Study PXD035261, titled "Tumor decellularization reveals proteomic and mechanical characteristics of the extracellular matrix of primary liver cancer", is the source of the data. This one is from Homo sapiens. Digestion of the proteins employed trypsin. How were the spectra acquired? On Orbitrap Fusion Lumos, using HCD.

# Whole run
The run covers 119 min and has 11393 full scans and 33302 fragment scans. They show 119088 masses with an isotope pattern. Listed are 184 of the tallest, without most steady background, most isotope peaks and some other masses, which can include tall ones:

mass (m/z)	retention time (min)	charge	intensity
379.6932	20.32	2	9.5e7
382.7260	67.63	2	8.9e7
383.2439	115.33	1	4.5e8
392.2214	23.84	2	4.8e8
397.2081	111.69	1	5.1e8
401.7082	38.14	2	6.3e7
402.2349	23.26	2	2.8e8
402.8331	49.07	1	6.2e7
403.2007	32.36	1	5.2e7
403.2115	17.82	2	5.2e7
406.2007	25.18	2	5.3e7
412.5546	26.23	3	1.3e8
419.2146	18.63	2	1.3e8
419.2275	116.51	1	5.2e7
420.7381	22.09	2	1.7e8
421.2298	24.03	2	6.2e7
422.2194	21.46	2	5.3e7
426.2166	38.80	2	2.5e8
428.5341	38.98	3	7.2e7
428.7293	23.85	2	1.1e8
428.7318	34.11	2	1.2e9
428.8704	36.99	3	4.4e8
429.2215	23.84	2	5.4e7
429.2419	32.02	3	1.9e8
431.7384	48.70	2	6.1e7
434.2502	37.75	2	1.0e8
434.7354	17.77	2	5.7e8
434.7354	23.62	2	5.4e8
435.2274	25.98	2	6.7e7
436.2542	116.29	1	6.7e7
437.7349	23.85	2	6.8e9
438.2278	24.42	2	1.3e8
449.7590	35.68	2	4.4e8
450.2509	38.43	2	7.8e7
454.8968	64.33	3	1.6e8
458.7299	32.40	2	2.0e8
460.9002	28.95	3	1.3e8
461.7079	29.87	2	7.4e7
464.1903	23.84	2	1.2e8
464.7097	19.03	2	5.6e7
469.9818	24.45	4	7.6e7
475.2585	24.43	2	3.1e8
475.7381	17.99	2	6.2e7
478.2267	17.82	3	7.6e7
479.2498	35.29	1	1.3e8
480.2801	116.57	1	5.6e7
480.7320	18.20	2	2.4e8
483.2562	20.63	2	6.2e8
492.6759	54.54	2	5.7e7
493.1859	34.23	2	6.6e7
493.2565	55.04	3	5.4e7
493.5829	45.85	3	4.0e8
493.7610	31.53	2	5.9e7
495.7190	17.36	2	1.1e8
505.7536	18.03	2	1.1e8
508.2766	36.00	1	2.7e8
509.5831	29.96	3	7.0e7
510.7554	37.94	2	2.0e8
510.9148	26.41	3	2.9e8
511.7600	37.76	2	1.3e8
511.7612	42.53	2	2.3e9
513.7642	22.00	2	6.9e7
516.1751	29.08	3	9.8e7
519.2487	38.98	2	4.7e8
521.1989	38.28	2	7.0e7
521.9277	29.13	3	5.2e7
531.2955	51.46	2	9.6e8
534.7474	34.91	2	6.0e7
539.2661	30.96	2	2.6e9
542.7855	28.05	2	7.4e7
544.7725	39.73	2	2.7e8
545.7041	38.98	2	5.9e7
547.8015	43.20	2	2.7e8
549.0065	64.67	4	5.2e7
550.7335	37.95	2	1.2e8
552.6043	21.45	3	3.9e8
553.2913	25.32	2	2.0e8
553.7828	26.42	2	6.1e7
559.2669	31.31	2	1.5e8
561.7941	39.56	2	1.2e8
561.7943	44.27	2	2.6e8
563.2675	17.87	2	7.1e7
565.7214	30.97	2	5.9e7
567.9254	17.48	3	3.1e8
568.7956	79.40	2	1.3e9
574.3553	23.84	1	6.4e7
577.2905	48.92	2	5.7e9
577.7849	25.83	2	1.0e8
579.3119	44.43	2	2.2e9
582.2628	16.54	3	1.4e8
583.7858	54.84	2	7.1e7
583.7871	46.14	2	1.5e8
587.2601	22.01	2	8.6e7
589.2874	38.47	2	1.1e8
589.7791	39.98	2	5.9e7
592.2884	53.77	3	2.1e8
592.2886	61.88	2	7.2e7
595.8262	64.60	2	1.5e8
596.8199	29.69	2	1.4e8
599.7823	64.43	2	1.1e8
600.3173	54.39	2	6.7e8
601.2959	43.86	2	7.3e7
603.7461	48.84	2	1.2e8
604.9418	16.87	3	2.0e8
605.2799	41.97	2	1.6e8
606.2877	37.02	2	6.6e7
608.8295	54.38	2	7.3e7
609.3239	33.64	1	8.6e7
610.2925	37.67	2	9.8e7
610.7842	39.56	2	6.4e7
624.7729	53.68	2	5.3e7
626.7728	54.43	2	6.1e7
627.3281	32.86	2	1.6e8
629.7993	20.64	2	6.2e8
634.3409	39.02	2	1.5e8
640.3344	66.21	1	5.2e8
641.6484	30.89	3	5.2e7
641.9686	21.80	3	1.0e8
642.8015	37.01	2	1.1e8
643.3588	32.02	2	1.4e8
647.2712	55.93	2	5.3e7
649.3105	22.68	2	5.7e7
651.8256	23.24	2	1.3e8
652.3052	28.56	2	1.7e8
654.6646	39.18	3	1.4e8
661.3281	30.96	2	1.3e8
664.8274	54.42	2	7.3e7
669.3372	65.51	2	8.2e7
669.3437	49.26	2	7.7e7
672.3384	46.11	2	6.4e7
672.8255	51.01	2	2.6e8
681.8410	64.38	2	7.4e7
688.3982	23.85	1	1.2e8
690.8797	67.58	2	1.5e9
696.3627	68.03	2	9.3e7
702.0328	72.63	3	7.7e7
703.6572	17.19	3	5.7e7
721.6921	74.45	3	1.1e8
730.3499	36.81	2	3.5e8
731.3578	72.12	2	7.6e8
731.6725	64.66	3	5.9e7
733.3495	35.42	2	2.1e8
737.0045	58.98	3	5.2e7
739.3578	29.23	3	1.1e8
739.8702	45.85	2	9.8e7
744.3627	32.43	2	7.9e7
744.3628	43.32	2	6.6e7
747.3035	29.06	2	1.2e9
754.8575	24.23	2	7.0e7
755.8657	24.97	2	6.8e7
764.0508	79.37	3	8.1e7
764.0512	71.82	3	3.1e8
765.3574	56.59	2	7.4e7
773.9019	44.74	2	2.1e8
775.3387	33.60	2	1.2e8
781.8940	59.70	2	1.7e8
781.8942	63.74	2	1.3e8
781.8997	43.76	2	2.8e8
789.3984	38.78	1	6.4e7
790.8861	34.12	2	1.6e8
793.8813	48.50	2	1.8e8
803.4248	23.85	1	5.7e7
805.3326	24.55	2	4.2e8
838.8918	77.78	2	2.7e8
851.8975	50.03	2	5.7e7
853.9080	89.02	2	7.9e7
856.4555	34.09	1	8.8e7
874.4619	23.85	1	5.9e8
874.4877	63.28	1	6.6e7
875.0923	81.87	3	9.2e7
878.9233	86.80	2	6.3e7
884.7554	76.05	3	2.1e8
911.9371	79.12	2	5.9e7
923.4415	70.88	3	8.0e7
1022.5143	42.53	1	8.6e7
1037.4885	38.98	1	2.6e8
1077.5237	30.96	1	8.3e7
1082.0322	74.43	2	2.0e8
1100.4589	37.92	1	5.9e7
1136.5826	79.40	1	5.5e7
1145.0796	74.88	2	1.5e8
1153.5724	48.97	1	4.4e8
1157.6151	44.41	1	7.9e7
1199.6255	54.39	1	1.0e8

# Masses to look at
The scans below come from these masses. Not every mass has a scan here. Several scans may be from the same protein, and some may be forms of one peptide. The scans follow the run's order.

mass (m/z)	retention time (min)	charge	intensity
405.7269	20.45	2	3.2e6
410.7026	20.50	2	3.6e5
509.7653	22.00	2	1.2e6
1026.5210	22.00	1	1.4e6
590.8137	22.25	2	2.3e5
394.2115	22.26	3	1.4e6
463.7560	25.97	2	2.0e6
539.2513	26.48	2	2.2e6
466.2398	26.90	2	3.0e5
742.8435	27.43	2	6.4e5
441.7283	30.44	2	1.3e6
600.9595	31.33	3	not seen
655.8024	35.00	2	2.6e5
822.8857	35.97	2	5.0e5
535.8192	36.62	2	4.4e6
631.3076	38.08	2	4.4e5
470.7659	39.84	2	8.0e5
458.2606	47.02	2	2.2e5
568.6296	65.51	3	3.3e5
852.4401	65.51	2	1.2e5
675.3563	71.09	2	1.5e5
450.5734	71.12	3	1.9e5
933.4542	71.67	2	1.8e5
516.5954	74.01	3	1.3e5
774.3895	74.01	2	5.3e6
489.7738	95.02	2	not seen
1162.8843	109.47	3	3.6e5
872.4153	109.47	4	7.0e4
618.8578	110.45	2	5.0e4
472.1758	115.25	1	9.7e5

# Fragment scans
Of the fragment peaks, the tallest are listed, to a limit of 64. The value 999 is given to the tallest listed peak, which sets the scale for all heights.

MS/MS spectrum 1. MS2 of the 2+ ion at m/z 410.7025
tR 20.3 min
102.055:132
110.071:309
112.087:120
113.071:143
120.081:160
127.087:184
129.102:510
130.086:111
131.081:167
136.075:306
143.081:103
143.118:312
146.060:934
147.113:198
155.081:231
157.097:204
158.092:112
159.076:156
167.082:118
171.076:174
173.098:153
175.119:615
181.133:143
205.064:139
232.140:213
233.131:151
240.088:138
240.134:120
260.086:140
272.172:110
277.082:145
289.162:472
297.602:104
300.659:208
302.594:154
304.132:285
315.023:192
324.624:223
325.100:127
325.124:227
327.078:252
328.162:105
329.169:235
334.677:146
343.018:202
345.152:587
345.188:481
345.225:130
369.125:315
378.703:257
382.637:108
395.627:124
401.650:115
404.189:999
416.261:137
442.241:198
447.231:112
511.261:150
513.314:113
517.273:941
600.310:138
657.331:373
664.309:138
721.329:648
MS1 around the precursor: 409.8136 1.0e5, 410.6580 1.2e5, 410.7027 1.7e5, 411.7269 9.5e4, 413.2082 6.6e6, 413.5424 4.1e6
Annotation: y1 at 175.12, y2 at 232.14, y3 at 289.16, y4 at 404.19, y5 at 517.27, y6 at 664.31, y7 at 721.33, b2 at 157.10, b3 at 304.13, y1-NH3 at 158.09, y6-CH4SO at 600.31, y7-CH4SO at 657.33, b3-CH4SO at 240.13, a2 at 129.10, prec-CH4SO^2 at 378.70, immonium R-NH3 at 112.09
Hits:
* VGM[Oxidation]LN[Deamidated]GGR 99%
From: SEC23-interacting protein (SEC23IP, Q9Y6Y8)

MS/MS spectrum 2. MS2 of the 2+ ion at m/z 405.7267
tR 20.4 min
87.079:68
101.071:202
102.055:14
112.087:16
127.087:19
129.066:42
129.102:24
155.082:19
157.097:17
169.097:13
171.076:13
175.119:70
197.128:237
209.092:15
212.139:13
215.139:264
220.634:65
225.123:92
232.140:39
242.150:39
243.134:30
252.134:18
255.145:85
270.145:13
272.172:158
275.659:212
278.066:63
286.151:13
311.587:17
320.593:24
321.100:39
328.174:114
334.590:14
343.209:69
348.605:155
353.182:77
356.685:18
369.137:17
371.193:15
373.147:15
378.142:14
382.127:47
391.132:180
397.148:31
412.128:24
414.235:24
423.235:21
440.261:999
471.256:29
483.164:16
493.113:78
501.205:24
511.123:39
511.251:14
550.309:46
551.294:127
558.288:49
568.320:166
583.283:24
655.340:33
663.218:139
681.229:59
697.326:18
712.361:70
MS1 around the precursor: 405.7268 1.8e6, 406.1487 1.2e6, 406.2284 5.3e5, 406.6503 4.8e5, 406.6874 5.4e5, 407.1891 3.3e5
Annotation: y1 at 175.12, y2 at 272.17, y3 at 343.21, y4 at 440.26, y4^2 at 220.63, y5 at 568.32, b2 at 243.13, b3 at 371.19, y2-NH3 at 255.15, y4-NH3 at 423.24, y5-NH3 at 551.29, b2-H2O at 225.12, b3-H2O at 353.18, a1 at 102.06, a2 at 215.14, int. PA at 169.10, int. IQ at 242.15, immonium Q at 101.07, immonium R-NH3 at 112.09
Hits:
* EIQPAPR 99%
From: Collagen alpha-1(VIII) chain (COL8A1, P27658)

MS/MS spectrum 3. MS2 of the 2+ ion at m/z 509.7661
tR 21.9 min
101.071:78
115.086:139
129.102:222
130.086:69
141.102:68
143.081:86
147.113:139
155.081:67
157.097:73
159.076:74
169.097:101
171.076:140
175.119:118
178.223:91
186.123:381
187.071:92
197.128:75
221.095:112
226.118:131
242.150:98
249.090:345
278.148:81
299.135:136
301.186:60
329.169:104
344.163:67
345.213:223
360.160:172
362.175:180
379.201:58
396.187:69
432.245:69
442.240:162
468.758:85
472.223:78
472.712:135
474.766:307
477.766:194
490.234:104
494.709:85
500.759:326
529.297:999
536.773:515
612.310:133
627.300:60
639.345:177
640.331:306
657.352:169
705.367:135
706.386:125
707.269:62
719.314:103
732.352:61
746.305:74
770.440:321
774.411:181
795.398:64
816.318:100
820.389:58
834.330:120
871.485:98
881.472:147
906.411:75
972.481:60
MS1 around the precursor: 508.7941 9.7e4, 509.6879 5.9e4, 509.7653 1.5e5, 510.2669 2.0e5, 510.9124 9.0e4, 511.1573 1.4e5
Annotation: y1 at 147.11, y3 at 345.21, y4 at 432.25, y5 at 529.30, y6 at 657.35, y7 at 770.44, y8 at 871.49, b2 at 249.09, b3 at 362.18, b4 at 490.23, y1-H2O at 129.10, y1-NH3 at 130.09, y6-H2O at 639.35, y6-NH3 at 640.33, b3-H2O at 344.16, b4-H2O at 472.22, a2 at 221.10, prec-CH4SO^2 at 477.77, prec-H2O^2 at 500.76, immonium Q at 101.07
Hits:
* M[Oxidation]TIQPSPTK 99%
From: Interleukin-17 receptor E-like protein (IL17REL, Q6ZVW7)

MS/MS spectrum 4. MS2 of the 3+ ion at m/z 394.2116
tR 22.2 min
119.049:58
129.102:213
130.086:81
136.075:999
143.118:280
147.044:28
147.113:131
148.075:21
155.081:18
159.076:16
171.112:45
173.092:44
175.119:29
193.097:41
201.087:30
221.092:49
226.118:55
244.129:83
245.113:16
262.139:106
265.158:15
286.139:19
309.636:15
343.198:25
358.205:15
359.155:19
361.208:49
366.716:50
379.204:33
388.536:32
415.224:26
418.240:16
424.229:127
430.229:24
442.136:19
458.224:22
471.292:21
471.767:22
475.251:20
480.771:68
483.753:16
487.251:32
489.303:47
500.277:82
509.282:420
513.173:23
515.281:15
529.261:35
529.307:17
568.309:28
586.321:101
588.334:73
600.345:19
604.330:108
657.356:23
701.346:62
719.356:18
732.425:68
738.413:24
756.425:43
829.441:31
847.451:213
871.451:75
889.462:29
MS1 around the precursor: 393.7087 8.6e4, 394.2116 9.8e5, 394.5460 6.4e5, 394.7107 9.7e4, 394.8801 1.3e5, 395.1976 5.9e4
Annotation: y1 at 147.11, y2 at 262.14, y3 at 361.21, y4 at 489.30, y5 at 604.33, y6 at 732.43, y6^2 at 366.72, y7 at 847.45, y7^2 at 424.23, y8^2 at 480.77, y9^2 at 509.28, b2 at 221.09, y1-H2O at 129.10, y1-NH3 at 130.09, y2-H2O at 244.13, y2-NH3 at 245.11, y3-H2O at 343.20, y4-H2O at 471.29, y5-H2O at 586.32, y6-NH3^2 at 358.21, y7-H2O at 829.44, y7-H2O^2 at 415.22, y8-H2O^2 at 471.77, y9-H2O^2 at 500.28, a2 at 193.10, prec-NH3^3 at 388.54, int. GI-CO at 143.12, int. GI at 171.11, int. GID at 286.14, int. DKD at 359.16, int. DKVD at 458.22, int. DKDK at 487.25, immonium Y at 136.08
Hits:
* YGIDKDKVDK 99%
From: Src substrate cortactin (CTTN, Q14247)

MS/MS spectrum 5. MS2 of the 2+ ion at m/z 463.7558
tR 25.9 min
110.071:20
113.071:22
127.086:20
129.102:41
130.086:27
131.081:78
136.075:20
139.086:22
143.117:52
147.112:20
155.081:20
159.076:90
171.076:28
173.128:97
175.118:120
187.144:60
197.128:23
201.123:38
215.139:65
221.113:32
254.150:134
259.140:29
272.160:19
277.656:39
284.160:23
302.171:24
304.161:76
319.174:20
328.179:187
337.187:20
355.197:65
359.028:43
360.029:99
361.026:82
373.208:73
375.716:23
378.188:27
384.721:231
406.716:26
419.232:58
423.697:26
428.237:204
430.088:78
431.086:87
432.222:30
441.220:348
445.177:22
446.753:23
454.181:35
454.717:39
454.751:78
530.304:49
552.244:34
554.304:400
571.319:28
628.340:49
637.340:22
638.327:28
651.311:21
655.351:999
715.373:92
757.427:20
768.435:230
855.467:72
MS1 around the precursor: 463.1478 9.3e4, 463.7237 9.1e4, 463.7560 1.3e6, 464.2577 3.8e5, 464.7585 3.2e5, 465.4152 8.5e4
Annotation: y1 at 175.12, y2 at 304.16, y3 at 441.22, y4 at 554.30, y4^2 at 277.66, y5 at 655.35, y5^2 at 328.18, y6 at 768.44, y6^2 at 384.72, y7 at 855.47, y7^2 at 428.24, b2 at 159.08, b3 at 272.16, b4 at 373.21, y5-H2O at 637.34, y5-NH3 at 638.33, y5-H2O^2 at 319.17, y6-H2O^2 at 375.72, y7-H2O^2 at 419.23, b3-H2O at 254.15, b4-H2O at 355.20, a2 at 131.08, prec-H2O^2 at 454.75, int. SI-CO at 173.13, int. IT-CO at 187.14, int. IT-H2O at 197.13, int. SI at 201.12, int. IT at 215.14, int. SIT-H2O at 284.16, int. SIT at 302.17, immonium H at 110.07
Hits:
* ASITLHER 99%
From: Interleukin-17 receptor E-like protein (IL17REL, Q6ZVW7)

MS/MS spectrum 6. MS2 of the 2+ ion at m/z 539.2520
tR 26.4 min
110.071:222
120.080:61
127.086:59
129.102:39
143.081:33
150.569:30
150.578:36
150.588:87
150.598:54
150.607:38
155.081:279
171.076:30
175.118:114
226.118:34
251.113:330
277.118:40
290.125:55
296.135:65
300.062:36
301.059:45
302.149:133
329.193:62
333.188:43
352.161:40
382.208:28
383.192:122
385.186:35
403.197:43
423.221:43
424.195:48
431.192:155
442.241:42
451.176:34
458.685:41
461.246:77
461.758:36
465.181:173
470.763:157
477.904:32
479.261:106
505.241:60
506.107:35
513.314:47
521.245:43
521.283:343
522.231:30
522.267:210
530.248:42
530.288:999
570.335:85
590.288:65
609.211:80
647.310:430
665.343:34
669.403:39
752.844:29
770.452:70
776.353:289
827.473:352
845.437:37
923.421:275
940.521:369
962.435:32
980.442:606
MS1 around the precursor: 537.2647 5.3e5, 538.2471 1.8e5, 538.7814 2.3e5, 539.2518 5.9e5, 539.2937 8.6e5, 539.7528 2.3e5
Annotation: y1 at 175.12, y3 at 333.19, y4 at 461.25, y5 at 590.29, y6 at 647.31, y7 at 776.35, y8 at 923.42, y9 at 980.44, b2 at 155.08, b3 at 302.15, b4 at 431.19, y9-H2O at 962.44, a2 at 127.09, a4 at 403.20, prec-H2O^2 at 530.25, immonium F at 120.08
Hits:
* PGFEGEQGTR 99%
From: Collagen alpha-3(VI) chain (COL6A3, P12111)

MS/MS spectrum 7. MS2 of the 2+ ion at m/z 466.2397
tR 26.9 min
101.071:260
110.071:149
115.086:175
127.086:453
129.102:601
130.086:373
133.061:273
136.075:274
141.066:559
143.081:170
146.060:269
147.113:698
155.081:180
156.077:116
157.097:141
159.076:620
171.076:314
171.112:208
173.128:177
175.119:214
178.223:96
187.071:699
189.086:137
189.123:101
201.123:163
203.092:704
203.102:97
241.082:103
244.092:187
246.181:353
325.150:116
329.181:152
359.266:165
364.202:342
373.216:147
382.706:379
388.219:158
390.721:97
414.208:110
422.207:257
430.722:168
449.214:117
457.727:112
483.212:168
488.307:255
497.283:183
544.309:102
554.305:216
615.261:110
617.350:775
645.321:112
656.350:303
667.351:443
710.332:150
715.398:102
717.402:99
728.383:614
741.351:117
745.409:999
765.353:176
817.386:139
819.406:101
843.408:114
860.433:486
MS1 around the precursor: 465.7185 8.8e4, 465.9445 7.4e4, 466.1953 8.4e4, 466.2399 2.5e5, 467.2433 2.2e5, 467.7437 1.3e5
Annotation: y1 at 147.11, y2 at 246.18, y3 at 359.27, y4 at 488.31, y5 at 617.35, y6 at 745.41, y7 at 860.43, y7^2 at 430.72, b2 at 187.07, y1-H2O at 129.10, y1-NH3 at 130.09, y6-NH3 at 728.38, y6-H2O^2 at 364.20, y7-NH3 at 843.41, y7-NH3^2 at 422.21, a2 at 159.08, prec-NH3^2 at 457.73, int. DQ at 244.09, immonium Q at 101.07
Hits:
* ADQEELVK 99%
From: Collagen alpha-3(VI) chain (COL6A3, P12111)

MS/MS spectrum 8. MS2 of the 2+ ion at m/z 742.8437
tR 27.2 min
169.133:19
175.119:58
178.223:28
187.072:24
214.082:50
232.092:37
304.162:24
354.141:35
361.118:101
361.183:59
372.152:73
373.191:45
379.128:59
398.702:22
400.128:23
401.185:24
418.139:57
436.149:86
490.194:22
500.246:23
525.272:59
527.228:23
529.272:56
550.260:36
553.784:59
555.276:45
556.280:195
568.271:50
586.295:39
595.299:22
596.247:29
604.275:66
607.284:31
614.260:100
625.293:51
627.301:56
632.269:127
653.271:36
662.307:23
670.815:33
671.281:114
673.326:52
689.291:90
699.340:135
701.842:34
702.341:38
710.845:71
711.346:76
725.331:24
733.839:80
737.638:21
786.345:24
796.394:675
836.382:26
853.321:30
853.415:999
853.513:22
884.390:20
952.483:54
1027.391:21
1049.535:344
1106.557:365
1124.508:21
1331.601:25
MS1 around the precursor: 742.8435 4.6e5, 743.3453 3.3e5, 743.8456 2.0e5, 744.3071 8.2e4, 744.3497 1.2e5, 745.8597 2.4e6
Annotation: y1 at 175.12, y2 at 304.16, y3 at 361.18, y5 at 529.27, y6 at 586.30, y7 at 699.34, y8 at 796.39, y8^2 at 398.70, y9 at 853.42, y10 at 952.48, y11 at 1049.54, y11^2 at 525.27, y12 at 1106.56, y12^2 at 553.78, y13^2 at 627.30, y14^2 at 670.82, b3 at 232.09, b4 at 379.13, b5 at 436.15, b7 at 632.27, b8 at 689.29, b9 at 786.35, b13 at 1124.51, y9-NH3 at 836.38, y13-CH4SO^2 at 595.30, y14-NH3^2 at 662.31, b3-H2O at 214.08, b4-H2O at 361.12, b5-CH4SO at 372.15, b5-H2O at 418.14, b7-CH4SO at 568.27, b7-H2O at 614.26, b8-CH4SO at 625.29, b8-H2O at 671.28, a7 at 604.28, prec-CH4SO^2 at 710.85, prec-H2O^2 at 733.84, int. GE at 187.07, int. M[Oxidation]GPV at 401.19, prec-CH4SO^2 13C at 711.35
Hits:
* SGSM[Oxidation]GPVGPP[Oxidation]GPAGER 90%
From: Collagen alpha-1(XVI) chain (COL16A1, Q07092)

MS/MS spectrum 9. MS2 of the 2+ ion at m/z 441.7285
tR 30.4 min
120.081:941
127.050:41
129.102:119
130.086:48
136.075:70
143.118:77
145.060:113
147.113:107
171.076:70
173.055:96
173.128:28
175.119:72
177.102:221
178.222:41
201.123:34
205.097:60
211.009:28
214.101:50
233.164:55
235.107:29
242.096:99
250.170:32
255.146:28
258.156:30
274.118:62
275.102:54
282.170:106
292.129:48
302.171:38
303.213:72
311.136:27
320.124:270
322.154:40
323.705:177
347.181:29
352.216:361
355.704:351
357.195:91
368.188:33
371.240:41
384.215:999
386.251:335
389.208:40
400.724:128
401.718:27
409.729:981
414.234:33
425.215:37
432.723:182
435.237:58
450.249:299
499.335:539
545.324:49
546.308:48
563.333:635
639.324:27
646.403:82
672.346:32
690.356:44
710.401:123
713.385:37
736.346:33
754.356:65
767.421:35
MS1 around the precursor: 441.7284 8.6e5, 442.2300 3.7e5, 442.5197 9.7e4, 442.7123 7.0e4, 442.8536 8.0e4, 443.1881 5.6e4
Annotation: y1 at 147.11, y2 at 303.21, y3 at 450.25, y4 at 563.33, y4^2 at 282.17, y5 at 710.40, y5^2 at 355.70, y6 at 767.42, y6^2 at 384.22, b2 at 173.06, b3 at 320.12, b6 at 736.35, y1-H2O at 129.10, y1-NH3 at 130.09, y3-CH4SO at 386.25, y4-CH4SO at 499.34, y4-H2O at 545.32, y4-NH3 at 546.31, y4-CH4SO^2 at 250.17, y5-CH4SO at 646.40, y5-CH4SO^2 at 323.71, y6-CH4SO^2 at 352.22, b6-CH4SO at 672.35, a2 at 145.06, a3 at 292.13, prec-CH4SO^2 at 409.73, prec-H2O^2 at 432.72, int. GF-CO at 177.10, int. GF at 205.10, immonium F at 120.08
Hits:
* N[Deamidated]GFLM[Oxidation]RK 99%
From: Collagen alpha-3(VI) chain (COL6A3, P12111)

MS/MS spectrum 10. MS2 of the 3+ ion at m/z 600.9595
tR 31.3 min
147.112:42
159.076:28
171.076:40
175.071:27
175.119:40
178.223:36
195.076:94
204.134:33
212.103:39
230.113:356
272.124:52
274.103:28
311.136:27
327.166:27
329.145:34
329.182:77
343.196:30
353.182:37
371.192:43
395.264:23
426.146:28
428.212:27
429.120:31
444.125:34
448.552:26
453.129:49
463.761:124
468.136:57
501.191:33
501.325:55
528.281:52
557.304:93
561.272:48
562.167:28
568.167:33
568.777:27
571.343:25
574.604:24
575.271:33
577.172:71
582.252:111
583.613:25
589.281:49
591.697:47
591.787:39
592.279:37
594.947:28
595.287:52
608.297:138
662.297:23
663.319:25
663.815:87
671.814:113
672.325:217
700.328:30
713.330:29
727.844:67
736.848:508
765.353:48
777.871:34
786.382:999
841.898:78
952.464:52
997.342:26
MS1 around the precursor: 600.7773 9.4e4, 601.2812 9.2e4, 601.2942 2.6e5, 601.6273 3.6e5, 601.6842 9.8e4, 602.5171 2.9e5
Annotation: y1 at 175.12, y4 at 501.33, y8^2 at 463.76, y9^2 at 528.28, y10^2 at 608.30, y11^2 at 672.33, y12^2 at 736.85, y13^2 at 786.38, b2 at 230.11, b3 at 329.18, y11-H2O^2 at 663.32, y11-NH3^2 at 663.82, y12-H2O^2 at 727.84, y13-NH3^2 at 777.87, y14-NH3^2 at 841.90, b2-H2O at 212.10, prec-NH3^3 at 595.29, int. VND at 329.15
Hits:
* TQVEQC[Carbamidomethyl]EPVNDAVRR 99%
From: Glycogen [starch] synthase, liver (GYS2, P54840)

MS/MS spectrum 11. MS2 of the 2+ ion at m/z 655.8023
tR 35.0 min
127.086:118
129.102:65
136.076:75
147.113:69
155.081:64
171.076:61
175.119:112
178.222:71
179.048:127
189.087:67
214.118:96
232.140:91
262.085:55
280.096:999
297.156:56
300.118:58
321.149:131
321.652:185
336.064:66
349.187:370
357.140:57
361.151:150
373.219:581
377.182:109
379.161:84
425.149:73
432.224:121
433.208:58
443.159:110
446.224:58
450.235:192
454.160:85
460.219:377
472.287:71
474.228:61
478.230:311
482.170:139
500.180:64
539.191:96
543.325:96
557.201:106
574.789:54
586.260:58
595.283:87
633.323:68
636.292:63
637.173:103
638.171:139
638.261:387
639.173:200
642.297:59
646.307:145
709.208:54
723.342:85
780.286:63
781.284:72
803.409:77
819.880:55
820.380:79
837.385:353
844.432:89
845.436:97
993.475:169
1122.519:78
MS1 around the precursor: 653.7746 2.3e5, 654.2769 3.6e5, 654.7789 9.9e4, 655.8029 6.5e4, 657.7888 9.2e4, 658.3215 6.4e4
Annotation: y1 at 175.12, y2 at 232.14, y5 at 595.28, y6 at 723.34, y7 at 837.39, y9 at 993.48, y10 at 1122.52, b2 at 189.09, y8-NH3^2 at 460.22, b2-H2O at 171.08, b3-H2O at 300.12, b4-H2O at 357.14
Hits:
* TSEGVNQDTFGR 99%
From: Collagen alpha-3(VI) chain (COL6A3, P12111)

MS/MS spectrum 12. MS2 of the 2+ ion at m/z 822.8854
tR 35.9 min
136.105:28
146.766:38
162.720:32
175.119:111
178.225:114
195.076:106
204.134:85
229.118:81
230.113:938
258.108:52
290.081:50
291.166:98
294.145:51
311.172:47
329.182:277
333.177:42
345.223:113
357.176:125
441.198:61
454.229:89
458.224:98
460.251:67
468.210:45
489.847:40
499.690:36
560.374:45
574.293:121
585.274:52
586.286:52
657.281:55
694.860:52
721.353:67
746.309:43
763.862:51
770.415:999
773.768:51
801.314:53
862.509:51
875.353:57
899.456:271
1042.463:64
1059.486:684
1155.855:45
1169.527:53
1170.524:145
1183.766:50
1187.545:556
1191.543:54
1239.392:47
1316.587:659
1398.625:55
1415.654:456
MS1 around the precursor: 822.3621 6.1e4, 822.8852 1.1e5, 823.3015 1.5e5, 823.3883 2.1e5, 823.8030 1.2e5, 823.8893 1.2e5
Relative to scan 10, this peptide measures about 156.10 Da lighter. The peaks in common include scan 10's b2, b3 and y1. Shifted by that mass: scan 10's y4 to 345.22 (y3 here).
Annotation: y1 at 175.12, y3 at 345.22, y4 at 460.25, y5 at 574.29, y7 at 770.42, y8 at 899.46, y9 at 1059.49, y10 at 1187.55, y11 at 1316.59, y12 at 1415.65, b2 at 230.11, b3 at 329.18, b4 at 458.22, b5 at 586.29, b6 at 746.31, b7 at 875.35, y9-NH3 at 1042.46, y10-H2O at 1169.53, y10-NH3 at 1170.52, y10-H2O^2 at 585.27, y12-NH3 at 1398.63, b3-H2O at 311.17, b4-NH3 at 441.20, int. VE at 229.12, int. EQ at 258.11, int. C[Carbamidomethyl]E at 290.08, int. QVE at 357.18
Hits:
* TQVEQC[Carbamidomethyl]EPVNDAVR 99%
From: Glycogen [starch] synthase, liver (GYS2, P54840)

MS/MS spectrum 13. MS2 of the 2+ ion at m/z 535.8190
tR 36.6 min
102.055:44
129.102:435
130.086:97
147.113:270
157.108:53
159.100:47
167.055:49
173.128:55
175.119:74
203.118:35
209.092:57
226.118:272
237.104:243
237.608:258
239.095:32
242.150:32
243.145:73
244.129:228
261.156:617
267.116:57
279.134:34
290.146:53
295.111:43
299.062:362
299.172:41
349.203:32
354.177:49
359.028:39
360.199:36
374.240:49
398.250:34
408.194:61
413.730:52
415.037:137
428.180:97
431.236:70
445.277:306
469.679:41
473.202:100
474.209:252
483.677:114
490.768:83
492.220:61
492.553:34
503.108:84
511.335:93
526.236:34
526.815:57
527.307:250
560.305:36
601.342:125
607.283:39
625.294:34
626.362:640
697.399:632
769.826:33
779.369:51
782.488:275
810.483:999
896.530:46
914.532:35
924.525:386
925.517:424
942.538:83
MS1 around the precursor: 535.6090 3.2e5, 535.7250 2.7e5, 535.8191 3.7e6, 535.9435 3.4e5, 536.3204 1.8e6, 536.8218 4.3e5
Annotation: y1 at 147.11, y2 at 261.16, y3 at 374.24, y4 at 445.28, y5 at 560.31, y8 at 914.53, b3 at 398.25, b4 at 511.34, b5 at 626.36, b6 at 697.40, b6^2 at 349.20, b7 at 810.48, b8 at 924.53, y1-H2O at 129.10, y1-NH3 at 130.09, y2-H2O at 243.15, y2-NH3 at 244.13, a7 at 782.49, a8 at 896.53, prec-H2O^2 at 526.82, prec-NH3^2 at 527.31, int. QI at 242.15, int. AIN at 299.17
Hits:
* RQIIDAINK 99%
From: Collagen alpha-3(VI) chain (COL6A3, P12111)

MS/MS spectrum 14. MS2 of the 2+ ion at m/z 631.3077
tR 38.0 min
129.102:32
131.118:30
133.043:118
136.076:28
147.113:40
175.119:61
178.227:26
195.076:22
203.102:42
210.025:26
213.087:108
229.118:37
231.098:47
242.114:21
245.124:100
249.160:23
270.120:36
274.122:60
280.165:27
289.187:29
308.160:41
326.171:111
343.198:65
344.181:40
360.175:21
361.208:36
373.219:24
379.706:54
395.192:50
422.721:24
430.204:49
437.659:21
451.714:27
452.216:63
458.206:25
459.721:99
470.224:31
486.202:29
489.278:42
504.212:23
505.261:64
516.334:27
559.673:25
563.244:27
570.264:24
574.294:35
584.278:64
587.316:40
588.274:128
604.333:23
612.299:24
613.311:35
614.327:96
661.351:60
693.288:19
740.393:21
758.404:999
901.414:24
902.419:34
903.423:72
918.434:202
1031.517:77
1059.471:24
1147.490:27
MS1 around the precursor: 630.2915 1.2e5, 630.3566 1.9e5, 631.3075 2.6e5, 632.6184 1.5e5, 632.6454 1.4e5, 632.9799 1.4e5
Annotation: y1 at 147.11, y3 at 289.19, y5 at 505.26, y6 at 604.33, y7 at 661.35, y8 at 758.40, y8^2 at 379.71, y9 at 918.43, y9^2 at 459.72, y10 at 1031.52, b2 at 231.10, b3 at 344.18, b4 at 504.21, y1-H2O at 129.10, y8-H2O at 740.39, y9-NH3 at 901.41, b2-H2O at 213.09, b3-H2O at 326.17, b4-H2O at 486.20, a2 at 203.10, int. LC[Carbamidomethyl] at 274.12, int. PGVTD at 470.22, immonium C(cam) at 133.04
Hits:
* ETLC[Carbamidomethyl]PGVTDAAK 99%
From: Collagen alpha-3(VI) chain (COL6A3, P12111)

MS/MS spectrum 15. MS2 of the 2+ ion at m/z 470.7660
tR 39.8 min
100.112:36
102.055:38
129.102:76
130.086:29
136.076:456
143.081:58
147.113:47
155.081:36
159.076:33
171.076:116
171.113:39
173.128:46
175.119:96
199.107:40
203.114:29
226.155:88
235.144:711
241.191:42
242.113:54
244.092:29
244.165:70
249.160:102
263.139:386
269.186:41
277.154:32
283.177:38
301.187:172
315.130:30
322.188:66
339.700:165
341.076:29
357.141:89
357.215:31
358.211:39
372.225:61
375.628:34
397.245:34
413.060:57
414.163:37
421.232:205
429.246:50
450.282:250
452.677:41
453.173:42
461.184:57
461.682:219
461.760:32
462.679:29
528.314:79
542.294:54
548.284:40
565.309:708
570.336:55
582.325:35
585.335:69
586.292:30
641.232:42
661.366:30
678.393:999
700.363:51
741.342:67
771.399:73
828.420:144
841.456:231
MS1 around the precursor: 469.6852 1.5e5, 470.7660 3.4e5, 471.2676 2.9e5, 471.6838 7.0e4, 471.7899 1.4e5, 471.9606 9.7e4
Annotation: y1 at 175.12, y2 at 322.19, y3 at 450.28, y4 at 565.31, y5 at 678.39, y5^2 at 339.70, y6 at 841.46, y6^2 at 421.23, b2 at 263.14, y4-NH3 at 548.28, y5-NH3 at 661.37, b3-H2O at 358.21, a2 at 235.14, prec-H2O^2 at 461.76, int. YL-CO at 249.16, int. YL at 277.15, int. LN[Deamidated]K at 357.22, immonium Y at 136.08
Hits:
* VYLN[Deamidated]KFR 99%
From: Collagen alpha-3(VI) chain (COL6A3, P12111)

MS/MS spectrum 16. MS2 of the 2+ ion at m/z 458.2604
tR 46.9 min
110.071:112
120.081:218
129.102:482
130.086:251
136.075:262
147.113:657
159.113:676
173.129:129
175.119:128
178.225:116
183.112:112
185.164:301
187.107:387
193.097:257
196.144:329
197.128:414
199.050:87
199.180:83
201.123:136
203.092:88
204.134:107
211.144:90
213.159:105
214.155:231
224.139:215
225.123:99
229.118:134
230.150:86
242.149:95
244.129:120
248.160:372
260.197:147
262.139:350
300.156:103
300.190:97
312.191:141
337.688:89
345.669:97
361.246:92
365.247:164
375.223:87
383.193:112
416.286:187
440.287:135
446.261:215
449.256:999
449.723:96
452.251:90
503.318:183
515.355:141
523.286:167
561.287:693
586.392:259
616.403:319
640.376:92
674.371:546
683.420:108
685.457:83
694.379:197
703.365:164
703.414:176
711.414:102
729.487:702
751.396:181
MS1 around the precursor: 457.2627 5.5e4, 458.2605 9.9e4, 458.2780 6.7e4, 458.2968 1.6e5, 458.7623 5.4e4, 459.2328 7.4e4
Annotation: y1 at 147.11, y2 at 262.14, y3 at 375.22, y4 at 446.26, y5 at 561.29, y6 at 674.37, y6^2 at 337.69, b2 at 242.15, y1-H2O at 129.10, y1-NH3 at 130.09, y2-H2O at 244.13, b2-H2O at 224.14, b2-NH3 at 225.12, b4-H2O at 452.25, b5-H2O at 523.29, b7-H2O at 751.40, a2 at 214.16, prec-H2O^2 at 449.26, int. IDA at 300.16
Hits:
* QIIDAIN[Deamidated]K 99%
From: Collagen alpha-3(VI) chain (COL6A3, P12111)

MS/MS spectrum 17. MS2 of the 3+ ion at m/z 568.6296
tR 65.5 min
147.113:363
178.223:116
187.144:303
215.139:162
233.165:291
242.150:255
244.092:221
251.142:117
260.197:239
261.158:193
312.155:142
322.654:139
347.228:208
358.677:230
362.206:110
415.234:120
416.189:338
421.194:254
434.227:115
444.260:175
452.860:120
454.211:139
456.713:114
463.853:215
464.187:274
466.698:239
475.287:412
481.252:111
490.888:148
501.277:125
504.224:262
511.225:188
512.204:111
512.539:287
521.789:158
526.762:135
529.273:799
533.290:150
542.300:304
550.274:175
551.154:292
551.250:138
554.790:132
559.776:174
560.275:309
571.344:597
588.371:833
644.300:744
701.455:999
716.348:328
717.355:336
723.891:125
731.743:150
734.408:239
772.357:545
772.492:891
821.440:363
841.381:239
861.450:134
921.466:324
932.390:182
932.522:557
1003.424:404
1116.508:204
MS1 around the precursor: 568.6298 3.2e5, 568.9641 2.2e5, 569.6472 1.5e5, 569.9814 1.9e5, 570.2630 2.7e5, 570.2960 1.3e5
Annotation: y1 at 147.11, y2 at 260.20, y3 at 347.23, y4 at 475.29, y5 at 588.37, y6 at 701.46, y7 at 772.49, y8 at 932.52, b4 at 416.19, b5 at 529.27, b6 at 644.30, b6^2 at 322.65, b7 at 772.36, b8 at 932.39, b8^2 at 466.70, b9 at 1003.42, b10 at 1116.51, y5-NH3 at 571.34, y9-H2O^2 at 521.79, a5 at 501.28, int. IQ at 242.15, int. DQ at 244.09
Hits:
* RGDSIDQC[Carbamidomethyl]ALIQSIK 99%
From: Collagen alpha-3(VI) chain (COL6A3, P12111)

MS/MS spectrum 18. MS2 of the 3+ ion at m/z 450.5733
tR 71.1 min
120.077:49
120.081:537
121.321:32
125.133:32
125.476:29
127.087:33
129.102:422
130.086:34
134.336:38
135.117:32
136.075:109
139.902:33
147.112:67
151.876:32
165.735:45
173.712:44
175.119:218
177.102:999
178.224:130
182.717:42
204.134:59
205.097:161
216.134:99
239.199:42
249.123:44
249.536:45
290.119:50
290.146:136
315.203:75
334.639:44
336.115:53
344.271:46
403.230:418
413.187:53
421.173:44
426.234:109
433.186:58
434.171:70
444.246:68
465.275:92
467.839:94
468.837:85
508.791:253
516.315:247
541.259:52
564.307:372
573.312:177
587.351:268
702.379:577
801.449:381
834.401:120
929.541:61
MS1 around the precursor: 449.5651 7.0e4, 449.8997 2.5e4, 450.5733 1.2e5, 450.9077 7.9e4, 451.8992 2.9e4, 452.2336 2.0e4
Annotation: y1 at 175.12, y2 at 290.15, y3 at 403.23, y4 at 516.32, y5 at 587.35, y6 at 702.38, y7 at 801.45, y8 at 929.54, y8^2 at 465.28, y9^2 at 508.79, y10^2 at 573.31, b2 at 205.10, b4 at 421.17, b8 at 834.40, y10-H2O^2 at 564.31, a2 at 177.10, int. SK at 216.13, int. SKV at 315.20, int. ESKV at 444.25, immonium F at 120.08
Hits:
* GFESKVDAILN[Deamidated]R 99%
From: Collagen alpha-3(VI) chain (COL6A3, P12111)

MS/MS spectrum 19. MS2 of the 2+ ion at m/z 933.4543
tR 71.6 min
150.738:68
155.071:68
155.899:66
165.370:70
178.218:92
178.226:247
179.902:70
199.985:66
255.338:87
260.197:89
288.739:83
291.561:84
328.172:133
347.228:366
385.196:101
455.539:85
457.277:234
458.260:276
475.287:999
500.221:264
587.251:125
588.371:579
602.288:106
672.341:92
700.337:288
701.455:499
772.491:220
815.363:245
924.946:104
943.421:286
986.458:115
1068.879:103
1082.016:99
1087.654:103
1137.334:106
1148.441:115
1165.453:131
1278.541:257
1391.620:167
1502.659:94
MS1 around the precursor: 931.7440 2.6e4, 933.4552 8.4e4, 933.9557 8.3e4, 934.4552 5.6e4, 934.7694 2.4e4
Compared with scan 17, this peptide measures about 162.03 Da heavier. Recurring here: that scan's y2, y3, y4, y5, y6 and y7. Moved by the same mass: that scan's b9 to 1165.45 (b11 here), b10 to 1278.54 (b12 here).
Annotation: y2 at 260.20, y3 at 347.23, y4 at 475.29, y5 at 588.37, y6 at 701.46, y7 at 772.49, b3 at 328.17, b4 at 385.20, b5 at 500.22, b6 at 587.25, b7 at 700.34, b8 at 815.36, b9 at 943.42, b11 at 1165.45, b12 at 1278.54, b13 at 1391.62, y4-H2O at 457.28, y4-NH3 at 458.26, b14-NH3 at 1502.66, a7 at 672.34, prec-NH3^2 at 924.95
Hits:
* GNRGDSIDQC[Trioxidation]ALIQSIK 90%
From: Collagen alpha-3(VI) chain (COL6A3, P12111)

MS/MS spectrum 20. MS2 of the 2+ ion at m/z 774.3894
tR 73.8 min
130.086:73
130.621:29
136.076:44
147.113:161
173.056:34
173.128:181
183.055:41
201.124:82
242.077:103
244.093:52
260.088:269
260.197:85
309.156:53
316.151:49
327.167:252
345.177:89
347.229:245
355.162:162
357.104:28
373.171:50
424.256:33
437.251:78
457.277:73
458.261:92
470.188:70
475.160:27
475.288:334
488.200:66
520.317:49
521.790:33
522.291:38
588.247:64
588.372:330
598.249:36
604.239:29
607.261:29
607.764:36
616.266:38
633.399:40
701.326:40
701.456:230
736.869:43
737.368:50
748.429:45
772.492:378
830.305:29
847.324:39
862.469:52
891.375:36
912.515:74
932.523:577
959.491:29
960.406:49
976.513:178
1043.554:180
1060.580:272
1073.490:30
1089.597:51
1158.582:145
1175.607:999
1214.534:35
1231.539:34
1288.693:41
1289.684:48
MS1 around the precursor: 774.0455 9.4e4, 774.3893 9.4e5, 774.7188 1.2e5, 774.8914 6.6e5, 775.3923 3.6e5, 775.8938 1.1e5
Compared with scan 17, this peptide measures about 156.10 Da lighter. Recurring here: that scan's y1, y2, y3, y4, y5, y6, y7 and y8. Shifted by that mass: scan 17's b4 to 260.09 (b3 here), b5 to 373.17 (b4 here), b6 to 488.20 (b5 here), b9 to 847.32 (b8 here), b10 to 960.41 (b9 here).
Annotation: y1 at 147.11, y2 at 260.20, y3 at 347.23, y4 at 475.29, y5 at 588.37, y6 at 701.46, y7 at 772.49, y8 at 932.52, y9 at 1060.58, y10 at 1175.61, y11 at 1288.69, b2 at 173.06, b3 at 260.09, b4 at 373.17, b5 at 488.20, b8 at 847.32, b9 at 960.41, b10 at 1073.49, y1-NH3 at 130.09, y4-H2O at 457.28, y4-NH3 at 458.26, y9-NH3 at 1043.55, y9-H2O^2 at 521.79, y10-NH3 at 1158.58, y13-H2O^2 at 736.87, y13-NH3^2 at 737.37, b3-H2O at 242.08, b4-H2O at 355.16, b5-H2O at 470.19, b6-H2O at 598.25, b8-NH3 at 830.31, a4 at 345.18, int. SI-CO at 173.13, int. SI at 201.12, int. DQ at 244.09, int. DSI at 316.15, int. DQC[Carbamidomethyl]A at 475.16, y9-H2O^2 13C at 522.29
Hits:
* GDSIDQC[Carbamidomethyl]ALIQSIK 99%
From: Collagen alpha-3(VI) chain (COL6A3, P12111)

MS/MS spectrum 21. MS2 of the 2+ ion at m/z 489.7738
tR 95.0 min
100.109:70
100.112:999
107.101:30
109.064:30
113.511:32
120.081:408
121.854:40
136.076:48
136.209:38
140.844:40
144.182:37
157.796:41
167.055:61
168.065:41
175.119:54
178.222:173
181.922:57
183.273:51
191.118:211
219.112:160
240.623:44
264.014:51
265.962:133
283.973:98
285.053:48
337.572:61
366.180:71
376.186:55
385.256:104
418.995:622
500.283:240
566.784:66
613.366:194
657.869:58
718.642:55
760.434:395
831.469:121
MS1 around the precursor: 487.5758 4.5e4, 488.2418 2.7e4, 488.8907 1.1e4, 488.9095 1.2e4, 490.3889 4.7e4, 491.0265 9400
Annotation: y1 at 175.12, y3 at 385.26, y4 at 500.28, y5 at 613.37, y6 at 760.43, y7 at 831.47, b2 at 219.11, b3 at 366.18, a2 at 191.12, int. FLD at 376.19, immonium F at 120.08
Hits:
* FAFLDLPR 99%
From: Interleukin-17 receptor E-like protein (IL17REL, Q6ZVW7)

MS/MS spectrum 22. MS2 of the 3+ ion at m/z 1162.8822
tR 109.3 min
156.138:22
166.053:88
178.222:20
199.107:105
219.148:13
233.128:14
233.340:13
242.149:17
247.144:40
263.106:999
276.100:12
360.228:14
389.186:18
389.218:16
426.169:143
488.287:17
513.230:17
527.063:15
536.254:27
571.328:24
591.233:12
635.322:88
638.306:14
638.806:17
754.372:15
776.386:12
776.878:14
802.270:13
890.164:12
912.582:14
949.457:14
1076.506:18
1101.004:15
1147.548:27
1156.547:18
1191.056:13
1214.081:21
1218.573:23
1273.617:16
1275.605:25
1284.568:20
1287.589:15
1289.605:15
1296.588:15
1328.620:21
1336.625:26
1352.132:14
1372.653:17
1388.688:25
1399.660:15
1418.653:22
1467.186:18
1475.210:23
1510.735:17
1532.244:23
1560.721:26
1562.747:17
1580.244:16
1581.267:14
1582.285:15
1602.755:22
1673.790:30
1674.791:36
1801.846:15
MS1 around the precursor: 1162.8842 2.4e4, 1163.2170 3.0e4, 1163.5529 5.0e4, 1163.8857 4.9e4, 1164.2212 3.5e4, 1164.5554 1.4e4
Annotation: y1 at 166.05, y2 at 263.11, y3 at 426.17, b2 at 247.14, b3 at 360.23, b4 at 488.29, b5 at 635.32, b9 at 1076.51, b10 at 1147.55, b11 at 1218.57, b12 at 1275.61, b13 at 1388.69, b22^2 at 1191.06, b25^2 at 1336.63, y2-CH4SO at 199.11, b5-CH4SO at 571.33, a2 at 219.15, int. LQ at 242.15, int. QM[Oxidation] at 276.10, int. LQM[Oxidation] at 389.19, int. FLQ at 389.22, int. PSEQA at 513.23, int. FLQM[Oxidation] at 536.25
Hits:
* VFLQM[Oxidation]PSEQAAGLYAGQYVHSSFSGYLLYPM[Oxidation] 90%
From: Collagen alpha-1(VIII) chain (COL8A1, P27658)

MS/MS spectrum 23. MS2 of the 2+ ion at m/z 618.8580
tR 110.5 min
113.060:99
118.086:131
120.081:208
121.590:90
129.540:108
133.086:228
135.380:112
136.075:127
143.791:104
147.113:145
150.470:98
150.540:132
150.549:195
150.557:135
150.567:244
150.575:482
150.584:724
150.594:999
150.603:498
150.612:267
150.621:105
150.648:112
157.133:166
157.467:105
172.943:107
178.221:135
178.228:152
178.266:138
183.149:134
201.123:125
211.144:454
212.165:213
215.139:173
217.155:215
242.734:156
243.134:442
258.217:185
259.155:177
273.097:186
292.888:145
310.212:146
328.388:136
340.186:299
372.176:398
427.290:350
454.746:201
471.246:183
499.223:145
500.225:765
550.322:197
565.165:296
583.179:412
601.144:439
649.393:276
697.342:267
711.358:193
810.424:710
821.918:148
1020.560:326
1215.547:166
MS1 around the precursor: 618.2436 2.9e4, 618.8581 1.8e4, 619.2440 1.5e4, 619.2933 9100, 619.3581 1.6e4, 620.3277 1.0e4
Annotation: y1 at 118.09, y2 at 217.16, y4 at 427.29, b2 at 243.13, b3 at 372.18, b4 at 471.25, b6 at 697.34, b7 at 810.42, b9 at 1020.56, a2 at 215.14, int. PLV at 310.21, int. PEL at 340.19, int. PELPL at 550.32, int. PELPLV at 649.39
Hits:
* IEEVPELPLVV 99%
From: Large ribosomal subunit protein uL4 (RPL4, P36578)

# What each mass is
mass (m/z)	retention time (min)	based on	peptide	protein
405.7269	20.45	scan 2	EIQPAPR	COL8A1
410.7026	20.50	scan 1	VGM[Oxidation]LN[Deamidated]GGR	SEC23IP
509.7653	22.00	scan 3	M[Oxidation]TIQPSPTK	IL17REL
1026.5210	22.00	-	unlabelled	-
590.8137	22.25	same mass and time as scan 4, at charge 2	YGIDKDKVDK	CTTN
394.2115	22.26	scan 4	YGIDKDKVDK	CTTN
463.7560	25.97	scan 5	ASITLHER	IL17REL
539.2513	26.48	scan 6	PGFEGEQGTR	COL6A3
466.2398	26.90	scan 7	ADQEELVK	COL6A3
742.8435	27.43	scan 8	SGSM[Oxidation]GPVGPP[Oxidation]GPAGER	COL16A1
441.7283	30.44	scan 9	N[Deamidated]GFLM[Oxidation]RK	COL6A3
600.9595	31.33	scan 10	TQVEQC[Carbamidomethyl]EPVNDAVRR	GYS2
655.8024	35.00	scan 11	TSEGVNQDTFGR	COL6A3
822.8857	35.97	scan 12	TQVEQC[Carbamidomethyl]EPVNDAVR	GYS2
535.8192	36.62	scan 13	RQIIDAINK	COL6A3
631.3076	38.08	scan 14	ETLC[Carbamidomethyl]PGVTDAAK	COL6A3
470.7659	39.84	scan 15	VYLN[Deamidated]KFR	COL6A3
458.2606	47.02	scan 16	QIIDAIN[Deamidated]K	COL6A3
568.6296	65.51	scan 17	RGDSIDQC[Carbamidomethyl]ALIQSIK	COL6A3
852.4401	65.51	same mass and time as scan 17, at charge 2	RGDSIDQC[Carbamidomethyl]ALIQSIK	COL6A3
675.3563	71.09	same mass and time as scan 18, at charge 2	GFESKVDAILN[Deamidated]R	COL6A3
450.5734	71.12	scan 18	GFESKVDAILN[Deamidated]R	COL6A3
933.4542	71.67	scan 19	GNRGDSIDQC[Trioxidation]ALIQSIK	COL6A3
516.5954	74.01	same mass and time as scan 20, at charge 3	GDSIDQC[Carbamidomethyl]ALIQSIK	COL6A3
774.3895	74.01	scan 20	GDSIDQC[Carbamidomethyl]ALIQSIK	COL6A3
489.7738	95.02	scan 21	FAFLDLPR	IL17REL
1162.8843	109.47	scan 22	VFLQM[Oxidation]PSEQAAGLYAGQYVHSSFSGYLLYPM[Oxidation]	COL8A1
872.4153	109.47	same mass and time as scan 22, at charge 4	VFLQM[Oxidation]PSEQAAGLYAGQYVHSSFSGYLLYPM[Oxidation]	COL8A1
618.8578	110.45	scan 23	IEEVPELPLVV	RPL4
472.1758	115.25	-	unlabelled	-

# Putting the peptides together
- Scans 2 and 22: 2 peptides of Collagen alpha-1(VIII) chain (COL8A1, P27658). These scans cover residues 92-98 and 714-744 of its 744 residues.
- Scans 3, 5 and 21: 3 peptides of Interleukin-17 receptor E-like protein (IL17REL, Q6ZVW7). These scans cover residues 88-95, 368-376 and 428-435 of its 507 residues.
- Scans 6, 7, 9, 11, 13, 14, 15, 16, 17, 18, 19 and 20: 12 peptides of Collagen alpha-3(VI) chain (COL6A3, P12111). These scans cover residues 1373-1380, 1700-1708, 1822-1833, 1857-1868, 1932-1938, 2218-2227, 2368-2384, 2409-2420 and 2504-2510 of its 3177 residues.
- Scans 10 and 12: 2 peptides of Glycogen [starch] synthase, liver (GYS2, P54840). These scans cover residues 76-90 of its 703 residues.